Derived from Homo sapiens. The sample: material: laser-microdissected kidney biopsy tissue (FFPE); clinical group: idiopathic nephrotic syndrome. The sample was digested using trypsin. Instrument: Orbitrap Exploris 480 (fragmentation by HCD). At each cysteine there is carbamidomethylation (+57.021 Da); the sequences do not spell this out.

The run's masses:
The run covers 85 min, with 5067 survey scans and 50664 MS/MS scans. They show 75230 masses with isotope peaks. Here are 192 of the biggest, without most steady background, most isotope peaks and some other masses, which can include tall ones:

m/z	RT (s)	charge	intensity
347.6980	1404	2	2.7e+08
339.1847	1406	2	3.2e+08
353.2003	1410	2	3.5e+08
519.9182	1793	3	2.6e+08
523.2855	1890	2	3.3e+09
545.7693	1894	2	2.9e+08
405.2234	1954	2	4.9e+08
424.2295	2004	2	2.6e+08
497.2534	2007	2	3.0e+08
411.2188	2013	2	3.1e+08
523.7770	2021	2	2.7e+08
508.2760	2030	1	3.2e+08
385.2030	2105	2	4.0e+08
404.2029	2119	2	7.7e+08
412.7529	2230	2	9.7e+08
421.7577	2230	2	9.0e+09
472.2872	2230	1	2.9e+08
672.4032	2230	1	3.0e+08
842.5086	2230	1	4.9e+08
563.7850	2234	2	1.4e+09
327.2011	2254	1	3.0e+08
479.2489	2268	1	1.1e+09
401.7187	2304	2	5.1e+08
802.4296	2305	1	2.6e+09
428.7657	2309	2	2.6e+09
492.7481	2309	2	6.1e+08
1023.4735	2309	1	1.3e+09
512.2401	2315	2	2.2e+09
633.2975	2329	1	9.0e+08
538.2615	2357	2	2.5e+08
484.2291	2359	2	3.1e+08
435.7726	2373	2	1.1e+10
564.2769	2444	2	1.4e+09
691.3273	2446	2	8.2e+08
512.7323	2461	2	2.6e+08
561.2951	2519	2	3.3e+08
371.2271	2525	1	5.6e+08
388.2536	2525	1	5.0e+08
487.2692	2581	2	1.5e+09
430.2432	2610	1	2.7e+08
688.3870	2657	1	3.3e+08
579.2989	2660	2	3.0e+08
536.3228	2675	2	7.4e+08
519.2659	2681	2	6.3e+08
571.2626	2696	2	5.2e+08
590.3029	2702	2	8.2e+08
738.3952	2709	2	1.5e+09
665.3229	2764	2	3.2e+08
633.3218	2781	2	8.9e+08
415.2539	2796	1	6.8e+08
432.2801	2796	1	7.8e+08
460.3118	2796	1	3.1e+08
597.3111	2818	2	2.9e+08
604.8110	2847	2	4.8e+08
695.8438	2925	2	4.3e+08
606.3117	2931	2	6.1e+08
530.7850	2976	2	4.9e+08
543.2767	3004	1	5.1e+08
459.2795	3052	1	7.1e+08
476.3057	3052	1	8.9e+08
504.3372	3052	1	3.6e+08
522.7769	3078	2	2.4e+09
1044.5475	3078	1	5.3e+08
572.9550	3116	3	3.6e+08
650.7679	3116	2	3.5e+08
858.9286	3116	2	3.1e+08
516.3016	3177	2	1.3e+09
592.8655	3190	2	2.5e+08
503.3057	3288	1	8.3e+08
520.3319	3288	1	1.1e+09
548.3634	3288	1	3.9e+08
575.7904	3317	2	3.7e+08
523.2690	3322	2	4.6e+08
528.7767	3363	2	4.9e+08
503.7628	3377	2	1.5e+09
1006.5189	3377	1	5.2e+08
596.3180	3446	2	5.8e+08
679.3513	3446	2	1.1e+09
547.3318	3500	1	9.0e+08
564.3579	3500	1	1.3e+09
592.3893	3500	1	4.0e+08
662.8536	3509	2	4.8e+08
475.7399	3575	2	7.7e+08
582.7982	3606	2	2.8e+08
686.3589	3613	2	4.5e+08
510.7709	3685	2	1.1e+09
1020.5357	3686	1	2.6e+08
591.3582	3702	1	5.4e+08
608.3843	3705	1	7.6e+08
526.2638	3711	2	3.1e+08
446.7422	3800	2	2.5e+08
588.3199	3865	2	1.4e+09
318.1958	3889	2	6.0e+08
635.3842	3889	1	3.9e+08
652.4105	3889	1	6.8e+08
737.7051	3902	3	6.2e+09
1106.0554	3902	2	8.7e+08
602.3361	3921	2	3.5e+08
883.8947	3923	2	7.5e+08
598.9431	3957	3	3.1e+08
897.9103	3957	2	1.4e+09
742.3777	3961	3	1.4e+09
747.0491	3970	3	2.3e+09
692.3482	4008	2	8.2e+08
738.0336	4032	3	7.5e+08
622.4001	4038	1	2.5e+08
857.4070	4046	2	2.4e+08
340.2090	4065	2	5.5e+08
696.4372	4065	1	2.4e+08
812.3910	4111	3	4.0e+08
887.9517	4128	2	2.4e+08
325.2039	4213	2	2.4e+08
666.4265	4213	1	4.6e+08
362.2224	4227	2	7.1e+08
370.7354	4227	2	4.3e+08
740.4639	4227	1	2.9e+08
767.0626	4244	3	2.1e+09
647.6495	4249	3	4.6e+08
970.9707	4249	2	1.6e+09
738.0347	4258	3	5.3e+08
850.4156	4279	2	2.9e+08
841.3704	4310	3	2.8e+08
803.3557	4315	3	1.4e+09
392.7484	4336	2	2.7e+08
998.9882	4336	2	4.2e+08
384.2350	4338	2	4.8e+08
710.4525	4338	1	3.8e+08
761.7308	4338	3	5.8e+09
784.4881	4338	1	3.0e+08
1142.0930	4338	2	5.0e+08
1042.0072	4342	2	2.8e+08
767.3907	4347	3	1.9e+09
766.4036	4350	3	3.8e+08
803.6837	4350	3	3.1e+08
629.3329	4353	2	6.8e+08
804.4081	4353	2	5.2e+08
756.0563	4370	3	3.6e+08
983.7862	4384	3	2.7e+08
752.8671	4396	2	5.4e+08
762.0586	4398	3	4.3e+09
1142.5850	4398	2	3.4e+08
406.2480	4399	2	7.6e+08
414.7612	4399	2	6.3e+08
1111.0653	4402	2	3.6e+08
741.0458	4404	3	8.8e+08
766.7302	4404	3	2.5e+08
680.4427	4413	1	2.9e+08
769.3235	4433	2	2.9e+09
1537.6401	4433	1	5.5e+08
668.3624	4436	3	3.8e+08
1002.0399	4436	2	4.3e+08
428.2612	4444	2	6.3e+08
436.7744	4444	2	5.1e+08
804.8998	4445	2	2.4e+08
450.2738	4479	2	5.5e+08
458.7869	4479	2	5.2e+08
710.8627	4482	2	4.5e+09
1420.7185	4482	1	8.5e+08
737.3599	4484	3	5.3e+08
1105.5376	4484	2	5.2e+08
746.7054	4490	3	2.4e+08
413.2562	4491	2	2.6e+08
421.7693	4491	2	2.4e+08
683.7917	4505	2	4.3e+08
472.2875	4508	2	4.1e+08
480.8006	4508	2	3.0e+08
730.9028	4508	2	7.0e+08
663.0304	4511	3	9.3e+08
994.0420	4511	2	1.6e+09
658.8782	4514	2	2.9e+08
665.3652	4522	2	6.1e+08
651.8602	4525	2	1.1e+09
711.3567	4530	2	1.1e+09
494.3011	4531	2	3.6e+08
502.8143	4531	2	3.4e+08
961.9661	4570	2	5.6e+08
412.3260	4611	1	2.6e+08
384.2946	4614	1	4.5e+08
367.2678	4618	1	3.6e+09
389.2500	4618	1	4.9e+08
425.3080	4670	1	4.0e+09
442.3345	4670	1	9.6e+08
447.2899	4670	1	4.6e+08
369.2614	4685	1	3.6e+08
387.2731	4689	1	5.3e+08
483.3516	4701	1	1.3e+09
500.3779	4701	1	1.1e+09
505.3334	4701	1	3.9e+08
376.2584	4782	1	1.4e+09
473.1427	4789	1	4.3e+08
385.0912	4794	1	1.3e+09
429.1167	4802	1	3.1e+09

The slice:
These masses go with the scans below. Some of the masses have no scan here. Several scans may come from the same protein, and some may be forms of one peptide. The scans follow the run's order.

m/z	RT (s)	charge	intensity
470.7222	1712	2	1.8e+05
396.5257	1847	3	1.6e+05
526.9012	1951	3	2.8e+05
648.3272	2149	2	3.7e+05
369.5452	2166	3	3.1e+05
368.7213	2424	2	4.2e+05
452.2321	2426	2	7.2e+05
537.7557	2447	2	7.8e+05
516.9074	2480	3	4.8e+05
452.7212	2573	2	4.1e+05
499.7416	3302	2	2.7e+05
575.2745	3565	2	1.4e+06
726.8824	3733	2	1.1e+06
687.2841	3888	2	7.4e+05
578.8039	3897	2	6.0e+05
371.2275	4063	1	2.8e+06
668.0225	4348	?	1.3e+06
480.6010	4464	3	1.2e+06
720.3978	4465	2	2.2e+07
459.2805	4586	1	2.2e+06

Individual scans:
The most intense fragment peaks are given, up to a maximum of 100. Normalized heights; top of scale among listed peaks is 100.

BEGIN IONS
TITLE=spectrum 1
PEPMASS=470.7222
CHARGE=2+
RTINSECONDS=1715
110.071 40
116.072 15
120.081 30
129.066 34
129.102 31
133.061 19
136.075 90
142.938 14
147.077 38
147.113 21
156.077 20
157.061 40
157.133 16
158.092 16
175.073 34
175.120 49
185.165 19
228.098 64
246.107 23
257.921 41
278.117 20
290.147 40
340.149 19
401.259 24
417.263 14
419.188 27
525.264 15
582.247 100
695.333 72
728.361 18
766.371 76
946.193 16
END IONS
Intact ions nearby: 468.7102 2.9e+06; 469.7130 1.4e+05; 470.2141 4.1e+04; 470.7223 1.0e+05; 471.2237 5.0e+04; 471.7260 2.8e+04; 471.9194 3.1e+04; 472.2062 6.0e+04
Candidate: SSALYEDR, confident, 99%
Protein: Argininosuccinate synthase (ASS1, P00966)
What each peak is: 175.12 [y1 +R] | 290.15 [y2 +D] | 419.19 [y3 +E] | 582.25 [y4 +Y] | 695.33 [y5 +L] | 766.37 [y6 +A] | 175.07 [b2 +SS] | 246.11 [b3 +A] | 158.09 [y1-NH3] | 157.06 [b2-H2O] | 228.10 [b3-H2O] | 147.08 [a2] | 136.08 [imm. Y]

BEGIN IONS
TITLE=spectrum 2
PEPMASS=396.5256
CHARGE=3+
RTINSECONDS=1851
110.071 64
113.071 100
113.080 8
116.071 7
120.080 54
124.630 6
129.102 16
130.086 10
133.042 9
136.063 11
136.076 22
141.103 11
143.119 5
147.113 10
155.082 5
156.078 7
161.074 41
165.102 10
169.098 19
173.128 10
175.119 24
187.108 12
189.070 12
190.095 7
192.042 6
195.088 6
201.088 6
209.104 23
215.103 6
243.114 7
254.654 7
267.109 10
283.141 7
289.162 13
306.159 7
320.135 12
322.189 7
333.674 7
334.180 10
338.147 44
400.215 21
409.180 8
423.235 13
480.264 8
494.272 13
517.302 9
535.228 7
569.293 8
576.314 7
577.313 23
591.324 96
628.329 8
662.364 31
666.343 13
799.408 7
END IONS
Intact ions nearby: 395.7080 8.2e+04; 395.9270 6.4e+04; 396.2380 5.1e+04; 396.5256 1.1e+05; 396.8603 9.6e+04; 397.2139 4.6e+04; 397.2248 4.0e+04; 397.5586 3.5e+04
Candidate: GMAEHAPATFR, confident, 99%
Protein: N-acetyltransferase 8 (NAT8, Q9UHE5) (or a close relative)
What each peak is: 175.12 [y1 +R] | 322.19 [y2 +F] | 423.24 [y3 +T] | 494.27 [y4 +A] | 591.32 [y5 +P] | 662.36 [y6 +A] | 400.22 [y7++ +H] | 189.07 [b2 +GM] | 161.07 [a2] | 141.10 [internal AP-CO] | 169.10 [internal AP] | 201.09 [internal AE] | 209.10 [internal HA] | 267.11 [internal EH] | 306.16 [internal HAP] | 320.14 [internal AEH-H2O] | 338.15 [internal AEH] | 409.18 [internal AEHA] | 110.07 [imm. H] | 120.08 [imm. F]

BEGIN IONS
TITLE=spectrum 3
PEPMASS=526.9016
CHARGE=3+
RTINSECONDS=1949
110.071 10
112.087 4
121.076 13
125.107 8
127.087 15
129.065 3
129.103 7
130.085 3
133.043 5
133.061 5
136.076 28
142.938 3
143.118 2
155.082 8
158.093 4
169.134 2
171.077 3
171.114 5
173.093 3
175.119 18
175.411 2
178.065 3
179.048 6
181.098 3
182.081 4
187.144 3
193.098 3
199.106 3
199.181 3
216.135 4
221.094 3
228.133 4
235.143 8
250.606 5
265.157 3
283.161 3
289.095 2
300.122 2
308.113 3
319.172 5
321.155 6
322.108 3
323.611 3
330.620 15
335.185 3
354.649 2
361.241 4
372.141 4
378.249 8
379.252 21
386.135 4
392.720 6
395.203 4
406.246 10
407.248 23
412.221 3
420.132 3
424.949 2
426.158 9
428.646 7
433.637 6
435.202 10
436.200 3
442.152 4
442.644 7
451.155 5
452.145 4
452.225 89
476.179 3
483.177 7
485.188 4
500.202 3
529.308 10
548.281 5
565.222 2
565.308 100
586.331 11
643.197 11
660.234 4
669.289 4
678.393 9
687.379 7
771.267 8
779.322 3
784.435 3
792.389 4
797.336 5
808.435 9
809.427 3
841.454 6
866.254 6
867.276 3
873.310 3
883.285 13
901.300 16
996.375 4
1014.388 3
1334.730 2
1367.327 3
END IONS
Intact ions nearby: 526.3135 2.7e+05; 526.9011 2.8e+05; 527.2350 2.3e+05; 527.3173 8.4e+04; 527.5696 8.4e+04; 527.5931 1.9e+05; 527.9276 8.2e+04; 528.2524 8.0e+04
Candidate: no confident match

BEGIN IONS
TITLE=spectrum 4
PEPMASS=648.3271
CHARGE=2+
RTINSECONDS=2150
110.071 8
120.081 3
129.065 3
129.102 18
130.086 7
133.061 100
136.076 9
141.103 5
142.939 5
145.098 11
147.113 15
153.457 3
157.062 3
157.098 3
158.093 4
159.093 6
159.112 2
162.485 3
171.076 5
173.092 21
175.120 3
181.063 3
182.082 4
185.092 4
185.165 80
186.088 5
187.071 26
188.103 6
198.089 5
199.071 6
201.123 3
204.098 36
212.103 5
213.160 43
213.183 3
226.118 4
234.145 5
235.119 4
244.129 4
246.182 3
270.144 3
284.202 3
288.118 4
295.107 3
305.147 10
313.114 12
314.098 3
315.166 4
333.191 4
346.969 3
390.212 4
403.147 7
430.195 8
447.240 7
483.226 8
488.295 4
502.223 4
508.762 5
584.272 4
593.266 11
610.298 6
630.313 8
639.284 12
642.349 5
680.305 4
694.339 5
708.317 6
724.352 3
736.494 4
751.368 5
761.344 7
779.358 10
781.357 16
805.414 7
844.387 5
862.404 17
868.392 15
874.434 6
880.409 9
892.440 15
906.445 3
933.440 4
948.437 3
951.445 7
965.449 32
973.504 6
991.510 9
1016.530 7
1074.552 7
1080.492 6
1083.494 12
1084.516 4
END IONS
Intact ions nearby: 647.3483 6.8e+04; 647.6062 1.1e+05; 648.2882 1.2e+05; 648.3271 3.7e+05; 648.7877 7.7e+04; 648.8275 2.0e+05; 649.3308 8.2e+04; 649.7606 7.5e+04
Candidate: IVADKDYSVTAN, confident, 99%
Protein: L-lactate dehydrogenase B chain (LDHB, P07195)
What each peak is: 133.06 [y1 +N] | 204.10 [y2 +A] | 305.15 [y3 +T] | 1083.49 [y10] | 213.16 [b2 +IV] | 642.35 [b6] | 805.41 [b7 +Y] | 892.44 [b8 +S] | 991.51 [b9 +V] | 186.09 [y2-H2O] | 187.07 [y2-NH3] | 288.12 [y3-NH3] | 880.41 [y8-NH3] | 874.43 [b8-H2O] | 973.50 [b9-H2O] | 1074.55 [b10-H2O] | 185.17 [a2] | 145.10 [internal TA-CO] | 173.09 [internal TA] | 201.12 [internal VT] | 244.13 [internal DK] | 315.17 [internal ADK] | 430.20 [internal ADKD] | 136.08 [imm. Y]

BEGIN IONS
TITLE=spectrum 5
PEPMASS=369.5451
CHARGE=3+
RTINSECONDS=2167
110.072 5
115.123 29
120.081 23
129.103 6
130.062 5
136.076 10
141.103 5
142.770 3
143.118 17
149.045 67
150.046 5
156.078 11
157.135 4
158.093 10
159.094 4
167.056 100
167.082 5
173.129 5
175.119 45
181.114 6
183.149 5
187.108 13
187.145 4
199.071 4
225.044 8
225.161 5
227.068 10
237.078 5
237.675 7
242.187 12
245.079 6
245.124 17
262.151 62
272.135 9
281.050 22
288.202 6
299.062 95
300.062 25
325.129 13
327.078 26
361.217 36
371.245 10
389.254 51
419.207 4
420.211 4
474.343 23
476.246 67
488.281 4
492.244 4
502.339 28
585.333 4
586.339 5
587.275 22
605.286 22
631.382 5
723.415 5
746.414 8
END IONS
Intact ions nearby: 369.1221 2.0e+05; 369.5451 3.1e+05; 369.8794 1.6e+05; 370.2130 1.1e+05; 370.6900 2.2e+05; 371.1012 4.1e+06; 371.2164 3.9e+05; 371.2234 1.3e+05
Candidate: K(+14.02)VFIEDVSR, fairly confident, 90%
Protein: Argininosuccinate synthase (ASS1, P00966)
What each peak is: 175.12 [y1 +R] | 262.15 [y2 +S] | 361.22 [y3 +V] | 181.11 [y3++] | 476.25 [y4 +D] | 605.29 [y5 +E] | 242.19 [b2 +K(+14.02)V] | 389.25 [b3 +F] | 502.34 [b4 +I] | 631.38 [b5 +E] | 746.41 [b6 +D] | 158.09 [y1-NH3] | 245.12 [y2-NH3] | 587.28 [y5-H2O] | 225.16 [b2-NH3] | 371.25 [b3-H2O] | 115.12 [a1] | 474.34 [a4] | 187.11 [internal VS] | 227.07 [internal ED-H2O] | 245.08 [internal ED] | 120.08 [imm. F]

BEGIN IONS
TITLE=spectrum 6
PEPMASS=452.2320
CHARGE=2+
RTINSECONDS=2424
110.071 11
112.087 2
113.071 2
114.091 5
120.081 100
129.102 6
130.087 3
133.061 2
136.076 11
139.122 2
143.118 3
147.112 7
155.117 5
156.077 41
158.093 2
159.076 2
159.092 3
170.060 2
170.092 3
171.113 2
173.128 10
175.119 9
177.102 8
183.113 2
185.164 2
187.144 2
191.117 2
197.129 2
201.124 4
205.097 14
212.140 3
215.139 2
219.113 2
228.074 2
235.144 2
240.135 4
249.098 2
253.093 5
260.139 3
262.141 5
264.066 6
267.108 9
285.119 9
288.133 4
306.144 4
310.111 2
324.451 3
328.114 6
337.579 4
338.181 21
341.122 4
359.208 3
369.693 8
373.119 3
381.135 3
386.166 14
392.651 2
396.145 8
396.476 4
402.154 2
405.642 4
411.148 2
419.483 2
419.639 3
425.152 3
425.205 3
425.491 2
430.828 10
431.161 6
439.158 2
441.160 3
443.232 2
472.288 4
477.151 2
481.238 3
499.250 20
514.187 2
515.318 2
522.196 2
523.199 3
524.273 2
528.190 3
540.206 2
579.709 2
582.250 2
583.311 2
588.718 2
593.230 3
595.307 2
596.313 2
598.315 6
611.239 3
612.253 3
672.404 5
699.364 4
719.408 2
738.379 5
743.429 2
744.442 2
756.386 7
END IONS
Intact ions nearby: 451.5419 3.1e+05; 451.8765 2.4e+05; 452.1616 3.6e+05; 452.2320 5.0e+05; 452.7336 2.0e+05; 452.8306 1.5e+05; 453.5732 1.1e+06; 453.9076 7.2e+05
Candidate: FGTVLTEH, confident, 99%
Protein: 5-hydroxymethyl-dUMP N-hydrolase (DNPH1, O43598)
What each peak is: 156.08 [y1 +H] | 285.12 [y2 +E] | 386.17 [y3 +T] | 499.25 [y4 +L] | 598.32 [y5 +V] | 699.36 [y6 +T] | 756.39 [y7 +G] | 205.10 [b2 +FG] | 306.14 [b3 +T] | 267.11 [y2-H2O] | 481.24 [y4-H2O] | 738.38 [y7-H2O] | 369.69 [y7-H2O++] | 288.13 [b3-H2O] | 177.10 [a2] | 159.08 [internal GT] | 173.13 [internal TV-CO] | 183.11 [internal TV-H2O] | 187.14 [internal LT-CO] | 197.13 [internal LT-H2O] | 201.12 [internal TV] | 215.14 [internal LT] | 110.07 [imm. H] | 120.08 [imm. F]

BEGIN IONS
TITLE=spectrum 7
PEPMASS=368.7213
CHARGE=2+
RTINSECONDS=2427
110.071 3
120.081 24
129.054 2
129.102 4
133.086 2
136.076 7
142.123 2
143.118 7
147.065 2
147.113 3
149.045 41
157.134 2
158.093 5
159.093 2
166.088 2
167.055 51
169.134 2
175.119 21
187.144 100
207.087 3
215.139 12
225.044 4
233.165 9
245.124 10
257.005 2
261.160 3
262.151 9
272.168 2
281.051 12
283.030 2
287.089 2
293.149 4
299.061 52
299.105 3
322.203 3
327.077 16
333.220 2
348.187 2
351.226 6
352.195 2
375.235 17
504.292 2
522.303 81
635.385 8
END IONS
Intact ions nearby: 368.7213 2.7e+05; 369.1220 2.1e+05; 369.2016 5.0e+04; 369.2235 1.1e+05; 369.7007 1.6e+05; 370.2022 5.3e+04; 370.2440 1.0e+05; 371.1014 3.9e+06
Candidate: TLIGHVP, fairly confident, 85%
Protein: Phosphoenolpyruvate carboxykinase [GTP], mitochondrial (PCK2, Q16822)
What each peak is: 352.20 [y3 +HVP] | 635.39 [y6 +LIG] | 215.14 [b2 +TL] | 522.30 [b5 +IGH] | 504.29 [b5-H2O] | 187.14 [a2] | 110.07 [imm. H]

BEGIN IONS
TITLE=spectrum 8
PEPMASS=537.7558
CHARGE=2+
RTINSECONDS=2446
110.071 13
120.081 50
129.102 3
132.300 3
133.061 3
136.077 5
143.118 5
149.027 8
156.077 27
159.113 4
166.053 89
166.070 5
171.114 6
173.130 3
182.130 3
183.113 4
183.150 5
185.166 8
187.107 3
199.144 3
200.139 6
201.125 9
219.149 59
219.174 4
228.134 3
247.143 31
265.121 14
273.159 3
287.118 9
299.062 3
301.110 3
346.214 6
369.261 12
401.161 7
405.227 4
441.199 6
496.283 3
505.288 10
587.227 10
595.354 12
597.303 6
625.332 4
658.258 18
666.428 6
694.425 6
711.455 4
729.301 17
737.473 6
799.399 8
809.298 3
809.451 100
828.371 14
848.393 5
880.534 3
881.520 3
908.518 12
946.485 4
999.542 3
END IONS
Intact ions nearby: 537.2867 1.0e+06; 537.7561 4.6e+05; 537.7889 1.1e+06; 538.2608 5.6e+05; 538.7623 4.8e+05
Candidate: FVVAAGENMH, confident, 99%
Protein: Thiol S-methyltransferase TMT1A (TMT1A, Q9H8H3)
What each peak is: 156.08 [y1 +H] | 287.12 [y2 +M] | 401.16 [y3 +N] | 587.23 [y5 +GE] | 658.26 [y6 +A] | 729.30 [y7 +A] | 828.37 [y8 +V] | 247.14 [b2 +FV] | 346.21 [b3 +V] | 219.15 [a2] | 110.07 [imm. H] | 120.08 [imm. F]

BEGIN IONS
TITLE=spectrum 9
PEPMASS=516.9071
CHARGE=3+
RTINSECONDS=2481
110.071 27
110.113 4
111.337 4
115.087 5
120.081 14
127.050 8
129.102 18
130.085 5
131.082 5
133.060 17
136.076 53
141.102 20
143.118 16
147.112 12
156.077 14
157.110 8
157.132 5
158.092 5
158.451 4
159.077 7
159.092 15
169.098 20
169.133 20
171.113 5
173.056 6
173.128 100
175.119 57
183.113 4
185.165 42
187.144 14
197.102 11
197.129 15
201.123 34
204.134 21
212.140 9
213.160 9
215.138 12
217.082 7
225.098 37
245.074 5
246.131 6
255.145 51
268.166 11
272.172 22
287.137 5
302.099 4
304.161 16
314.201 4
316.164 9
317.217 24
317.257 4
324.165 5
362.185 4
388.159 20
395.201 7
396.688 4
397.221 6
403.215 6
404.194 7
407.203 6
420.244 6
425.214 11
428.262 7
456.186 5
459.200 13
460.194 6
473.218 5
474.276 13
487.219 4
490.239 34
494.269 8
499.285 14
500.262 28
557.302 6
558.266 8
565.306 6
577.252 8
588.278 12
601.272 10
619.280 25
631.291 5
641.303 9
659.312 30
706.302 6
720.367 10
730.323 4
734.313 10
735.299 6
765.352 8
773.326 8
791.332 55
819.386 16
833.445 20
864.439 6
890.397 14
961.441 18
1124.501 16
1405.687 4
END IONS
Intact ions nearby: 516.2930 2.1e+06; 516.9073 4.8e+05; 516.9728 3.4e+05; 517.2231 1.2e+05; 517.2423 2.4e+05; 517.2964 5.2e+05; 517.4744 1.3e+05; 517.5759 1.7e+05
Candidate: TVSHYAVGDEWER, confident, 99%
Protein: Fibronectin (FN1, P02751)
What each peak is: 175.12 [y1 +R] | 304.16 [y2 +E] | 490.24 [y3 +W] | 619.28 [y4 +E] | 734.31 [y5 +D] | 791.33 [y6 +G] | 890.40 [y7 +V] | 961.44 [y8 +A] | 1124.50 [y9 +Y] | 631.29 [y10++ +H] | 201.12 [b2 +TV] | 425.21 [b4 +SH] | 588.28 [b5 +Y] | 659.31 [b6 +A] | 157.11 [y1-H2O] | 158.09 [y1-NH3] | 287.14 [y2-NH3] | 473.22 [y3-NH3] | 601.27 [y4-H2O] | 773.33 [y6-H2O] | 183.11 [b2-H2O] | 407.20 [b4-H2O] | 641.30 [b6-H2O] | 173.13 [a2] | 397.22 [a4] | 143.12 [internal AV-CO] | 171.11 [internal AV] | 173.06 [internal GD] | 197.10 [internal SH-CO] | 225.10 [internal SH] | 302.10 [internal GDE] | 324.17 [internal VSH] | 388.16 [internal SHY] | 459.20 [internal SHYA] | 110.07 [imm. H] | 136.08 [imm. Y] | 159.09 [imm. W]

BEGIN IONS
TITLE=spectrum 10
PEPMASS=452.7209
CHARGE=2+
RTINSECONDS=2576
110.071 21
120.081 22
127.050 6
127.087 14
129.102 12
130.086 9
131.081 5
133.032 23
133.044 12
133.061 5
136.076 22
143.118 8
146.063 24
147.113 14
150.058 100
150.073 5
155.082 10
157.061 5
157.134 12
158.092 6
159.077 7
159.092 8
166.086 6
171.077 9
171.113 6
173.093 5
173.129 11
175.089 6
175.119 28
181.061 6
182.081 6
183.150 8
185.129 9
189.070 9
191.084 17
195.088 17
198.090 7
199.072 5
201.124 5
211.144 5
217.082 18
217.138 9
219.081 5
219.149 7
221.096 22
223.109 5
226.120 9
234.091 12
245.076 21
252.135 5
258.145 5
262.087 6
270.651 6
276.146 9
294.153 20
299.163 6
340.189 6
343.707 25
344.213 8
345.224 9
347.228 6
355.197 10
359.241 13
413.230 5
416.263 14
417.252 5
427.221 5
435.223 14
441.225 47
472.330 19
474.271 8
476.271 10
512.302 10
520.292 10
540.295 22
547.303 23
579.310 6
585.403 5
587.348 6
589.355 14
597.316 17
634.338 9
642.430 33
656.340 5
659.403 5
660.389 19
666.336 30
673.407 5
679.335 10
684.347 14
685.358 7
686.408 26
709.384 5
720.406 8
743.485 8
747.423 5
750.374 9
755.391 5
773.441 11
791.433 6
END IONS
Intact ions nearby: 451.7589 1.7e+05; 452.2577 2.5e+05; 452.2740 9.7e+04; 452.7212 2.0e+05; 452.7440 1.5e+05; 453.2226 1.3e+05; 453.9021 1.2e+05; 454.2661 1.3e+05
Candidate: HGVFVGSAM, confident, 99%
Protein: Phosphoenolpyruvate carboxykinase [GTP], mitochondrial (PCK2, Q16822)
What each peak is: 150.06 [y1 +M] | 221.10 [y2 +A] | 195.09 [b2 +HG] | 294.15 [b3 +V] | 441.23 [b4 +F] | 540.30 [b5 +V] | 270.65 [b5++] | 597.32 [b6 +G] | 299.16 [b6++] | 684.35 [b7 +S] | 755.39 [b8 +A] | 276.15 [b3-H2O] | 579.31 [b6-H2O] | 666.34 [b7-H2O] | 413.23 [a4] | 512.30 [a5] | 110.07 [imm. H] | 120.08 [imm. F]

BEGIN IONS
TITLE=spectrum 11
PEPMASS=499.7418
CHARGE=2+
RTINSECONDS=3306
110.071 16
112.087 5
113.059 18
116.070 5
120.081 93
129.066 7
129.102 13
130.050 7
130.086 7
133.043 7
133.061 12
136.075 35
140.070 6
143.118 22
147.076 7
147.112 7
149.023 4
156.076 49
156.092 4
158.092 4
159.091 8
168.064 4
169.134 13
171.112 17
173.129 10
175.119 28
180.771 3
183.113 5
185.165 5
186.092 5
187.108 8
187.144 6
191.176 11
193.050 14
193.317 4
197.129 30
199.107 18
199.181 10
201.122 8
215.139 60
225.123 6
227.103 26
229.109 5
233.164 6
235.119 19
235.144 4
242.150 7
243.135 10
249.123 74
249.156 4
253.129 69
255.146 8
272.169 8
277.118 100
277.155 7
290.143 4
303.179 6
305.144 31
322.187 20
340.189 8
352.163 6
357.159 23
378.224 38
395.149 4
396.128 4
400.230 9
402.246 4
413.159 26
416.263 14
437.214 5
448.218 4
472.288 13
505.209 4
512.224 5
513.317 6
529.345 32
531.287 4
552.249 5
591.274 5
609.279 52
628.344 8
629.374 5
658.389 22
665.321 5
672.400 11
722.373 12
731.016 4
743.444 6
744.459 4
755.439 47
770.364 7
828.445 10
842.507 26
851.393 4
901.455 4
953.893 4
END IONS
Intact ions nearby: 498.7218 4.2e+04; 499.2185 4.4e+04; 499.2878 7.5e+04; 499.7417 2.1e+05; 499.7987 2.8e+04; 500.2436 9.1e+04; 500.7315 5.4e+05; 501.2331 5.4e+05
Candidate: FEIPVCPH, confident, 99%
Protein: Mitochondrial enolase superfamily member 1 (ENOSF1, Q7L5Y1)
What each peak is: 156.08 [y1 +H] | 253.13 [y2 +P] | 413.16 [y3 +C] | 512.22 [y4 +V] | 609.28 [y5 +P] | 305.14 [y5++] | 277.12 [b2 +FE] | 235.12 [y2-H2O] | 395.15 [y3-H2O] | 249.12 [a2] | 340.19 [internal EIP] | 357.16 [internal PVC] | 110.07 [imm. H] | 120.08 [imm. F] | 133.04 [imm. C(cam)]

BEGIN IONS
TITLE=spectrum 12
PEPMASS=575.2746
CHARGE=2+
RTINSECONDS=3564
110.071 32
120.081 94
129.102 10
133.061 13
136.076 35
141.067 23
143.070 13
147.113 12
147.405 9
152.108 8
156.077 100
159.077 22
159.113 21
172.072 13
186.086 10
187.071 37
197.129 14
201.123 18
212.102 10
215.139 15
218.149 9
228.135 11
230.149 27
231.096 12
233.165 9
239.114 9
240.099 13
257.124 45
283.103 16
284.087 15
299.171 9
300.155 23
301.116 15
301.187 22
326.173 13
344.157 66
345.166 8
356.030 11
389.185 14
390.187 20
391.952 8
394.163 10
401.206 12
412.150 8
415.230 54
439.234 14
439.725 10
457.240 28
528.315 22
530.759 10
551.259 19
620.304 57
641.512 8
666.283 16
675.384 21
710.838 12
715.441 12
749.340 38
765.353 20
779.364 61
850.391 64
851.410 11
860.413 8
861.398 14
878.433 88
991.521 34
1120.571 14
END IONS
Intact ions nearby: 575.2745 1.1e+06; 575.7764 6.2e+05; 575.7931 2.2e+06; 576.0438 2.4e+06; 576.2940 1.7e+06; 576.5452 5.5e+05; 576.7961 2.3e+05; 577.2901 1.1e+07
Candidate: ADLTEYLSTH, confident, 99%
Protein: Cytochrome b-c1 complex subunit 1, mitochondrial (UQCRC1, P31930)
What each peak is: 156.08 [y1 +H] | 257.12 [y2 +T] | 344.16 [y3 +S] | 457.24 [y4 +L] | 620.30 [y5 +Y] | 749.34 [y6 +E] | 850.39 [y7 +T] | 187.07 [b2 +AD] | 300.16 [b3 +L] | 401.21 [b4 +T] | 239.11 [y2-H2O] | 439.23 [y4-H2O] | 159.08 [a2] | 394.16 [internal TEY] | 110.07 [imm. H] | 136.08 [imm. Y]

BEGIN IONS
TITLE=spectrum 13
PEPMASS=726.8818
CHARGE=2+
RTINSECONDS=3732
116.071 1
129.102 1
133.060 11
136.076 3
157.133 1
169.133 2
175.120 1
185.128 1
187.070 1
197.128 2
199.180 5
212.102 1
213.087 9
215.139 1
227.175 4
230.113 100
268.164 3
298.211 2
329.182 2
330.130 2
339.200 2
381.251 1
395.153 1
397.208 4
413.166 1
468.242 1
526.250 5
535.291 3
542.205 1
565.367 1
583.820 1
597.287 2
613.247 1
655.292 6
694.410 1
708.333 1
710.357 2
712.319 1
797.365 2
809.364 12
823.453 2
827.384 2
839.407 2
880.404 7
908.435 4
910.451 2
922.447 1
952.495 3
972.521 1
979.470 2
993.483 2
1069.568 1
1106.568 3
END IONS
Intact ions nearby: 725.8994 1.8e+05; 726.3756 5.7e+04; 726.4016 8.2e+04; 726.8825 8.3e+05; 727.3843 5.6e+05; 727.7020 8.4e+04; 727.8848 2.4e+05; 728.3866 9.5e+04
Candidate: LIAPVAEEEATVPN, confident, 99%
Protein: L-lactate dehydrogenase B chain (LDHB, P07195)
What each peak is: 133.06 [y1 +N] | 230.11 [y2 +P] | 329.18 [y3 +V] | 227.18 [b2 +LI] | 298.21 [b3 +A] | 565.37 [b6 +PVA] | 694.41 [b7 +E] | 823.45 [b8 +E] | 952.50 [b9 +E] | 212.10 [y2-H2O] | 213.09 [y2-NH3] | 1106.57 [b11-H2O] | 199.18 [a2] | 157.13 [internal IA-CO] | 169.13 [internal PV-CO] | 185.13 [internal IA] | 197.13 [internal PV] | 268.16 [internal APV] | 330.13 [internal AEE] | 339.20 [internal APVA] | 381.25 [internal IAPV] | 397.21 [internal PVAE] | 526.25 [internal PVAEE] | 655.29 [internal PVAEEE]

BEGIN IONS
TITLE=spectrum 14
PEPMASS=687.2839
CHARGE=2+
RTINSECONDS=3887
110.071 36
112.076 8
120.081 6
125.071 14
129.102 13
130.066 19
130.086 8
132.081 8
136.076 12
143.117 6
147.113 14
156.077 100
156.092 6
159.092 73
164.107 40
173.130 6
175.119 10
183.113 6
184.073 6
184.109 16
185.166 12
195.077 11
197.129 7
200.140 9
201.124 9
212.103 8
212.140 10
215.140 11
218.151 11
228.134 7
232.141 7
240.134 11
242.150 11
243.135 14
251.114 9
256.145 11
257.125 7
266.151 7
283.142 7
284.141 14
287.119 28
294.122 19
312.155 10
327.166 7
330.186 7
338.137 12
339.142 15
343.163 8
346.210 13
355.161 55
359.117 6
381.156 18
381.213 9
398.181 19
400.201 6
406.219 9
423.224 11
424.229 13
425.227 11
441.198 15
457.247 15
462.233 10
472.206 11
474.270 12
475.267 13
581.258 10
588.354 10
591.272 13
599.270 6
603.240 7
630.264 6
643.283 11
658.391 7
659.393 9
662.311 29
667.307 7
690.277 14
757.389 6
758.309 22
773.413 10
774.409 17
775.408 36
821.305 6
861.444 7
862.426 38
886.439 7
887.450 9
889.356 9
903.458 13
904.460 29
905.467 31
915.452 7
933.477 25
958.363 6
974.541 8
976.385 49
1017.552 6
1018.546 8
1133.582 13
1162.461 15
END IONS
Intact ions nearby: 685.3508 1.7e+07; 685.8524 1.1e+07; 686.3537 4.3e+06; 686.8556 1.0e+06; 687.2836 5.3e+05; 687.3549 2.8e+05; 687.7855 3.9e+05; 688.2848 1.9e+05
Candidate: NPWSMDENLMH, confident, 99%
Protein: Argininosuccinate synthase (ASS1, P00966)
What each peak is: 156.08 [y1 +H] | 287.12 [y2 +M] | 400.20 [y3 +L] | 643.28 [y5 +EN] | 758.31 [y6 +D] | 889.36 [y7 +M] | 976.39 [y8 +S] | 1162.46 [y9 +W] | 630.26 [y10++ +P] | 212.10 [b2 +NP] | 398.18 [b3 +W] | 958.36 [y8-H2O] | 195.08 [b2-NH3] | 381.16 [b3-NH3] | 184.11 [a2] | 359.12 [internal DEN] | 472.21 [internal DENL] | 110.07 [imm. H] | 159.09 [imm. W]

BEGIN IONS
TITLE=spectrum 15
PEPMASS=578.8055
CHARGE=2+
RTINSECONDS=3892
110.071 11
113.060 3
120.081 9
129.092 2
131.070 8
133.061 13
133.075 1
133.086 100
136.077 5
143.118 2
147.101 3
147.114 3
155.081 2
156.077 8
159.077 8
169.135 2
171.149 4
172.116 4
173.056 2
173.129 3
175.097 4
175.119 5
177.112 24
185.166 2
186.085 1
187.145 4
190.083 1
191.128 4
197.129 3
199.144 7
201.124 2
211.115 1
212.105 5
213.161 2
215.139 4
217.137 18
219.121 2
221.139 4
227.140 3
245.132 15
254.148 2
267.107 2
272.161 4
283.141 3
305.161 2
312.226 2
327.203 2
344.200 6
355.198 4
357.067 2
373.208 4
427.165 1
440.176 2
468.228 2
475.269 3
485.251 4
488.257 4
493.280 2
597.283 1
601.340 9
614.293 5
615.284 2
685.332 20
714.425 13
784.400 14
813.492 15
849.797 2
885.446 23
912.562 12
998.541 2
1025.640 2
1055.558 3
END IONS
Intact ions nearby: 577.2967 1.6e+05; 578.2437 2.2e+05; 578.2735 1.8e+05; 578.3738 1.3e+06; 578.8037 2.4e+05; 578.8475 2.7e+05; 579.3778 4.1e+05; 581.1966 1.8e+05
Candidate: TGLTVAEYFR, confident, 99%
Protein: ATP synthase F(1) complex subunit beta, mitochondrial (ATP5F1B, P06576)
What each peak is: 175.12 [y1 +R] | 485.25 [y3 +YF] | 614.29 [y4 +E] | 685.33 [y5 +A] | 784.40 [y6 +V] | 885.45 [y7 +T] | 998.54 [y8 +L] | 1055.56 [y9 +G] | 159.08 [b2 +TG] | 272.16 [b3 +L] | 373.21 [b4 +T] | 305.16 [y2-NH3] | 468.23 [y3-NH3] | 254.15 [b3-H2O] | 355.20 [b4-H2O] | 120.08 [imm. F] | 136.08 [imm. Y]

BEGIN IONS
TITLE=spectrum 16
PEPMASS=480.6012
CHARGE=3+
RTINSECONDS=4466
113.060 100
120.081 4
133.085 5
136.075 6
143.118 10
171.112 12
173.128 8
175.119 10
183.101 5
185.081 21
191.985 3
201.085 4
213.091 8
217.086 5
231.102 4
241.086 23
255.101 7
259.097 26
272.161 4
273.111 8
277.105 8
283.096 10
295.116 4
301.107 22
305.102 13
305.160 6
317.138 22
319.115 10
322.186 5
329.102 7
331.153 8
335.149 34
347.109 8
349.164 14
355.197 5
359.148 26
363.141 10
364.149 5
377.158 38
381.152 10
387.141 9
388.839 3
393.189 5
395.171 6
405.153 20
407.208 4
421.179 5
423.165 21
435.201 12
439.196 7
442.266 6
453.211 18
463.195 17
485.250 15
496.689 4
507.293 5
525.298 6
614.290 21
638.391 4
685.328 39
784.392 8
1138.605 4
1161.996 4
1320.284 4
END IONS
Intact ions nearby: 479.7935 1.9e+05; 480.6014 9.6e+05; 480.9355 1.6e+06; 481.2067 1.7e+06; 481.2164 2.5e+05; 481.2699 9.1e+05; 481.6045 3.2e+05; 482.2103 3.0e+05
Against scan 15, the neutral mass is about 283.19 Da heavier. The peaks in common include scan 15's y1, y3, y4, y5 and y6. Shifted by that mass: that scan's b2 to 442.27 (b5 here).
Candidate: VALTGLTVAEYFR, confident, 99%
Protein: ATP synthase F(1) complex subunit beta, mitochondrial (ATP5F1B, P06576)
What each peak is: 175.12 [y1 +R] | 322.19 [y2 +F] | 485.25 [y3 +Y] | 614.29 [y4 +E] | 685.33 [y5 +A] | 784.39 [y6 +V] | 171.11 [b2 +VA] | 442.27 [b5 +LTG] | 305.16 [y2-NH3] | 638.39 [b7-H2O] | 143.12 [a2] | 120.08 [imm. F] | 136.08 [imm. Y]

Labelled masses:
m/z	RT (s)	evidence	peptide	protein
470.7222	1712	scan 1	SSALYEDR	ASS1
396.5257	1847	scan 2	GMAEHAPATFR	NAT8 (or a close relative)
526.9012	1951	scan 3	unknown	-
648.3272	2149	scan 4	IVADKDYSVTAN	LDHB
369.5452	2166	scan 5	K(+14.02)VFIEDVSR	ASS1
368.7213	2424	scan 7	TLIGHVP	PCK2
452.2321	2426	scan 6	FGTVLTEH	DNPH1
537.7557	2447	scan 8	FVVAAGENMH	TMT1A
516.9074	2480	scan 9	TVSHYAVGDEWER	FN1
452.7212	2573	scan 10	HGVFVGSAM	PCK2
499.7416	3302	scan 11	FEIPVCPH	ENOSF1
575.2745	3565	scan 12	ADLTEYLSTH	UQCRC1
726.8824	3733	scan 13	LIAPVAEEEATVPN	LDHB
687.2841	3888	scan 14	NPWSMDENLMH	ASS1
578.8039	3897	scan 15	TGLTVAEYFR	ATP5F1B
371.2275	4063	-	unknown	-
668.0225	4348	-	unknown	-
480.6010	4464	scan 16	VALTGLTVAEYFR	ATP5F1B
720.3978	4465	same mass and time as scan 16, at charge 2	VALTGLTVAEYFR	ATP5F1B
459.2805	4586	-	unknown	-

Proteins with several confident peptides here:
- Scans 1, 5 and 14: 3 peptides of Argininosuccinate synthase (ASS1, P00966). These scans cover residues 58-66, 79-86 and 177-187 of its 412 residues.
- Scans 4 and 13: 2 peptides of L-lactate dehydrogenase B chain (LDHB, P07195). These scans cover residues 8-21 and 78-89 of its 334 residues.
- Scans 7 and 10: 2 peptides of Phosphoenolpyruvate carboxykinase [GTP], mitochondrial (PCK2, Q16822). These scans cover residues 235-241 and 470-478 of its 640 residues.
- Scans 15 and 16: 2 peptides of ATP synthase F(1) complex subunit beta, mitochondrial (ATP5F1B, P06576). These scans cover residues 282-294 of its 529 residues.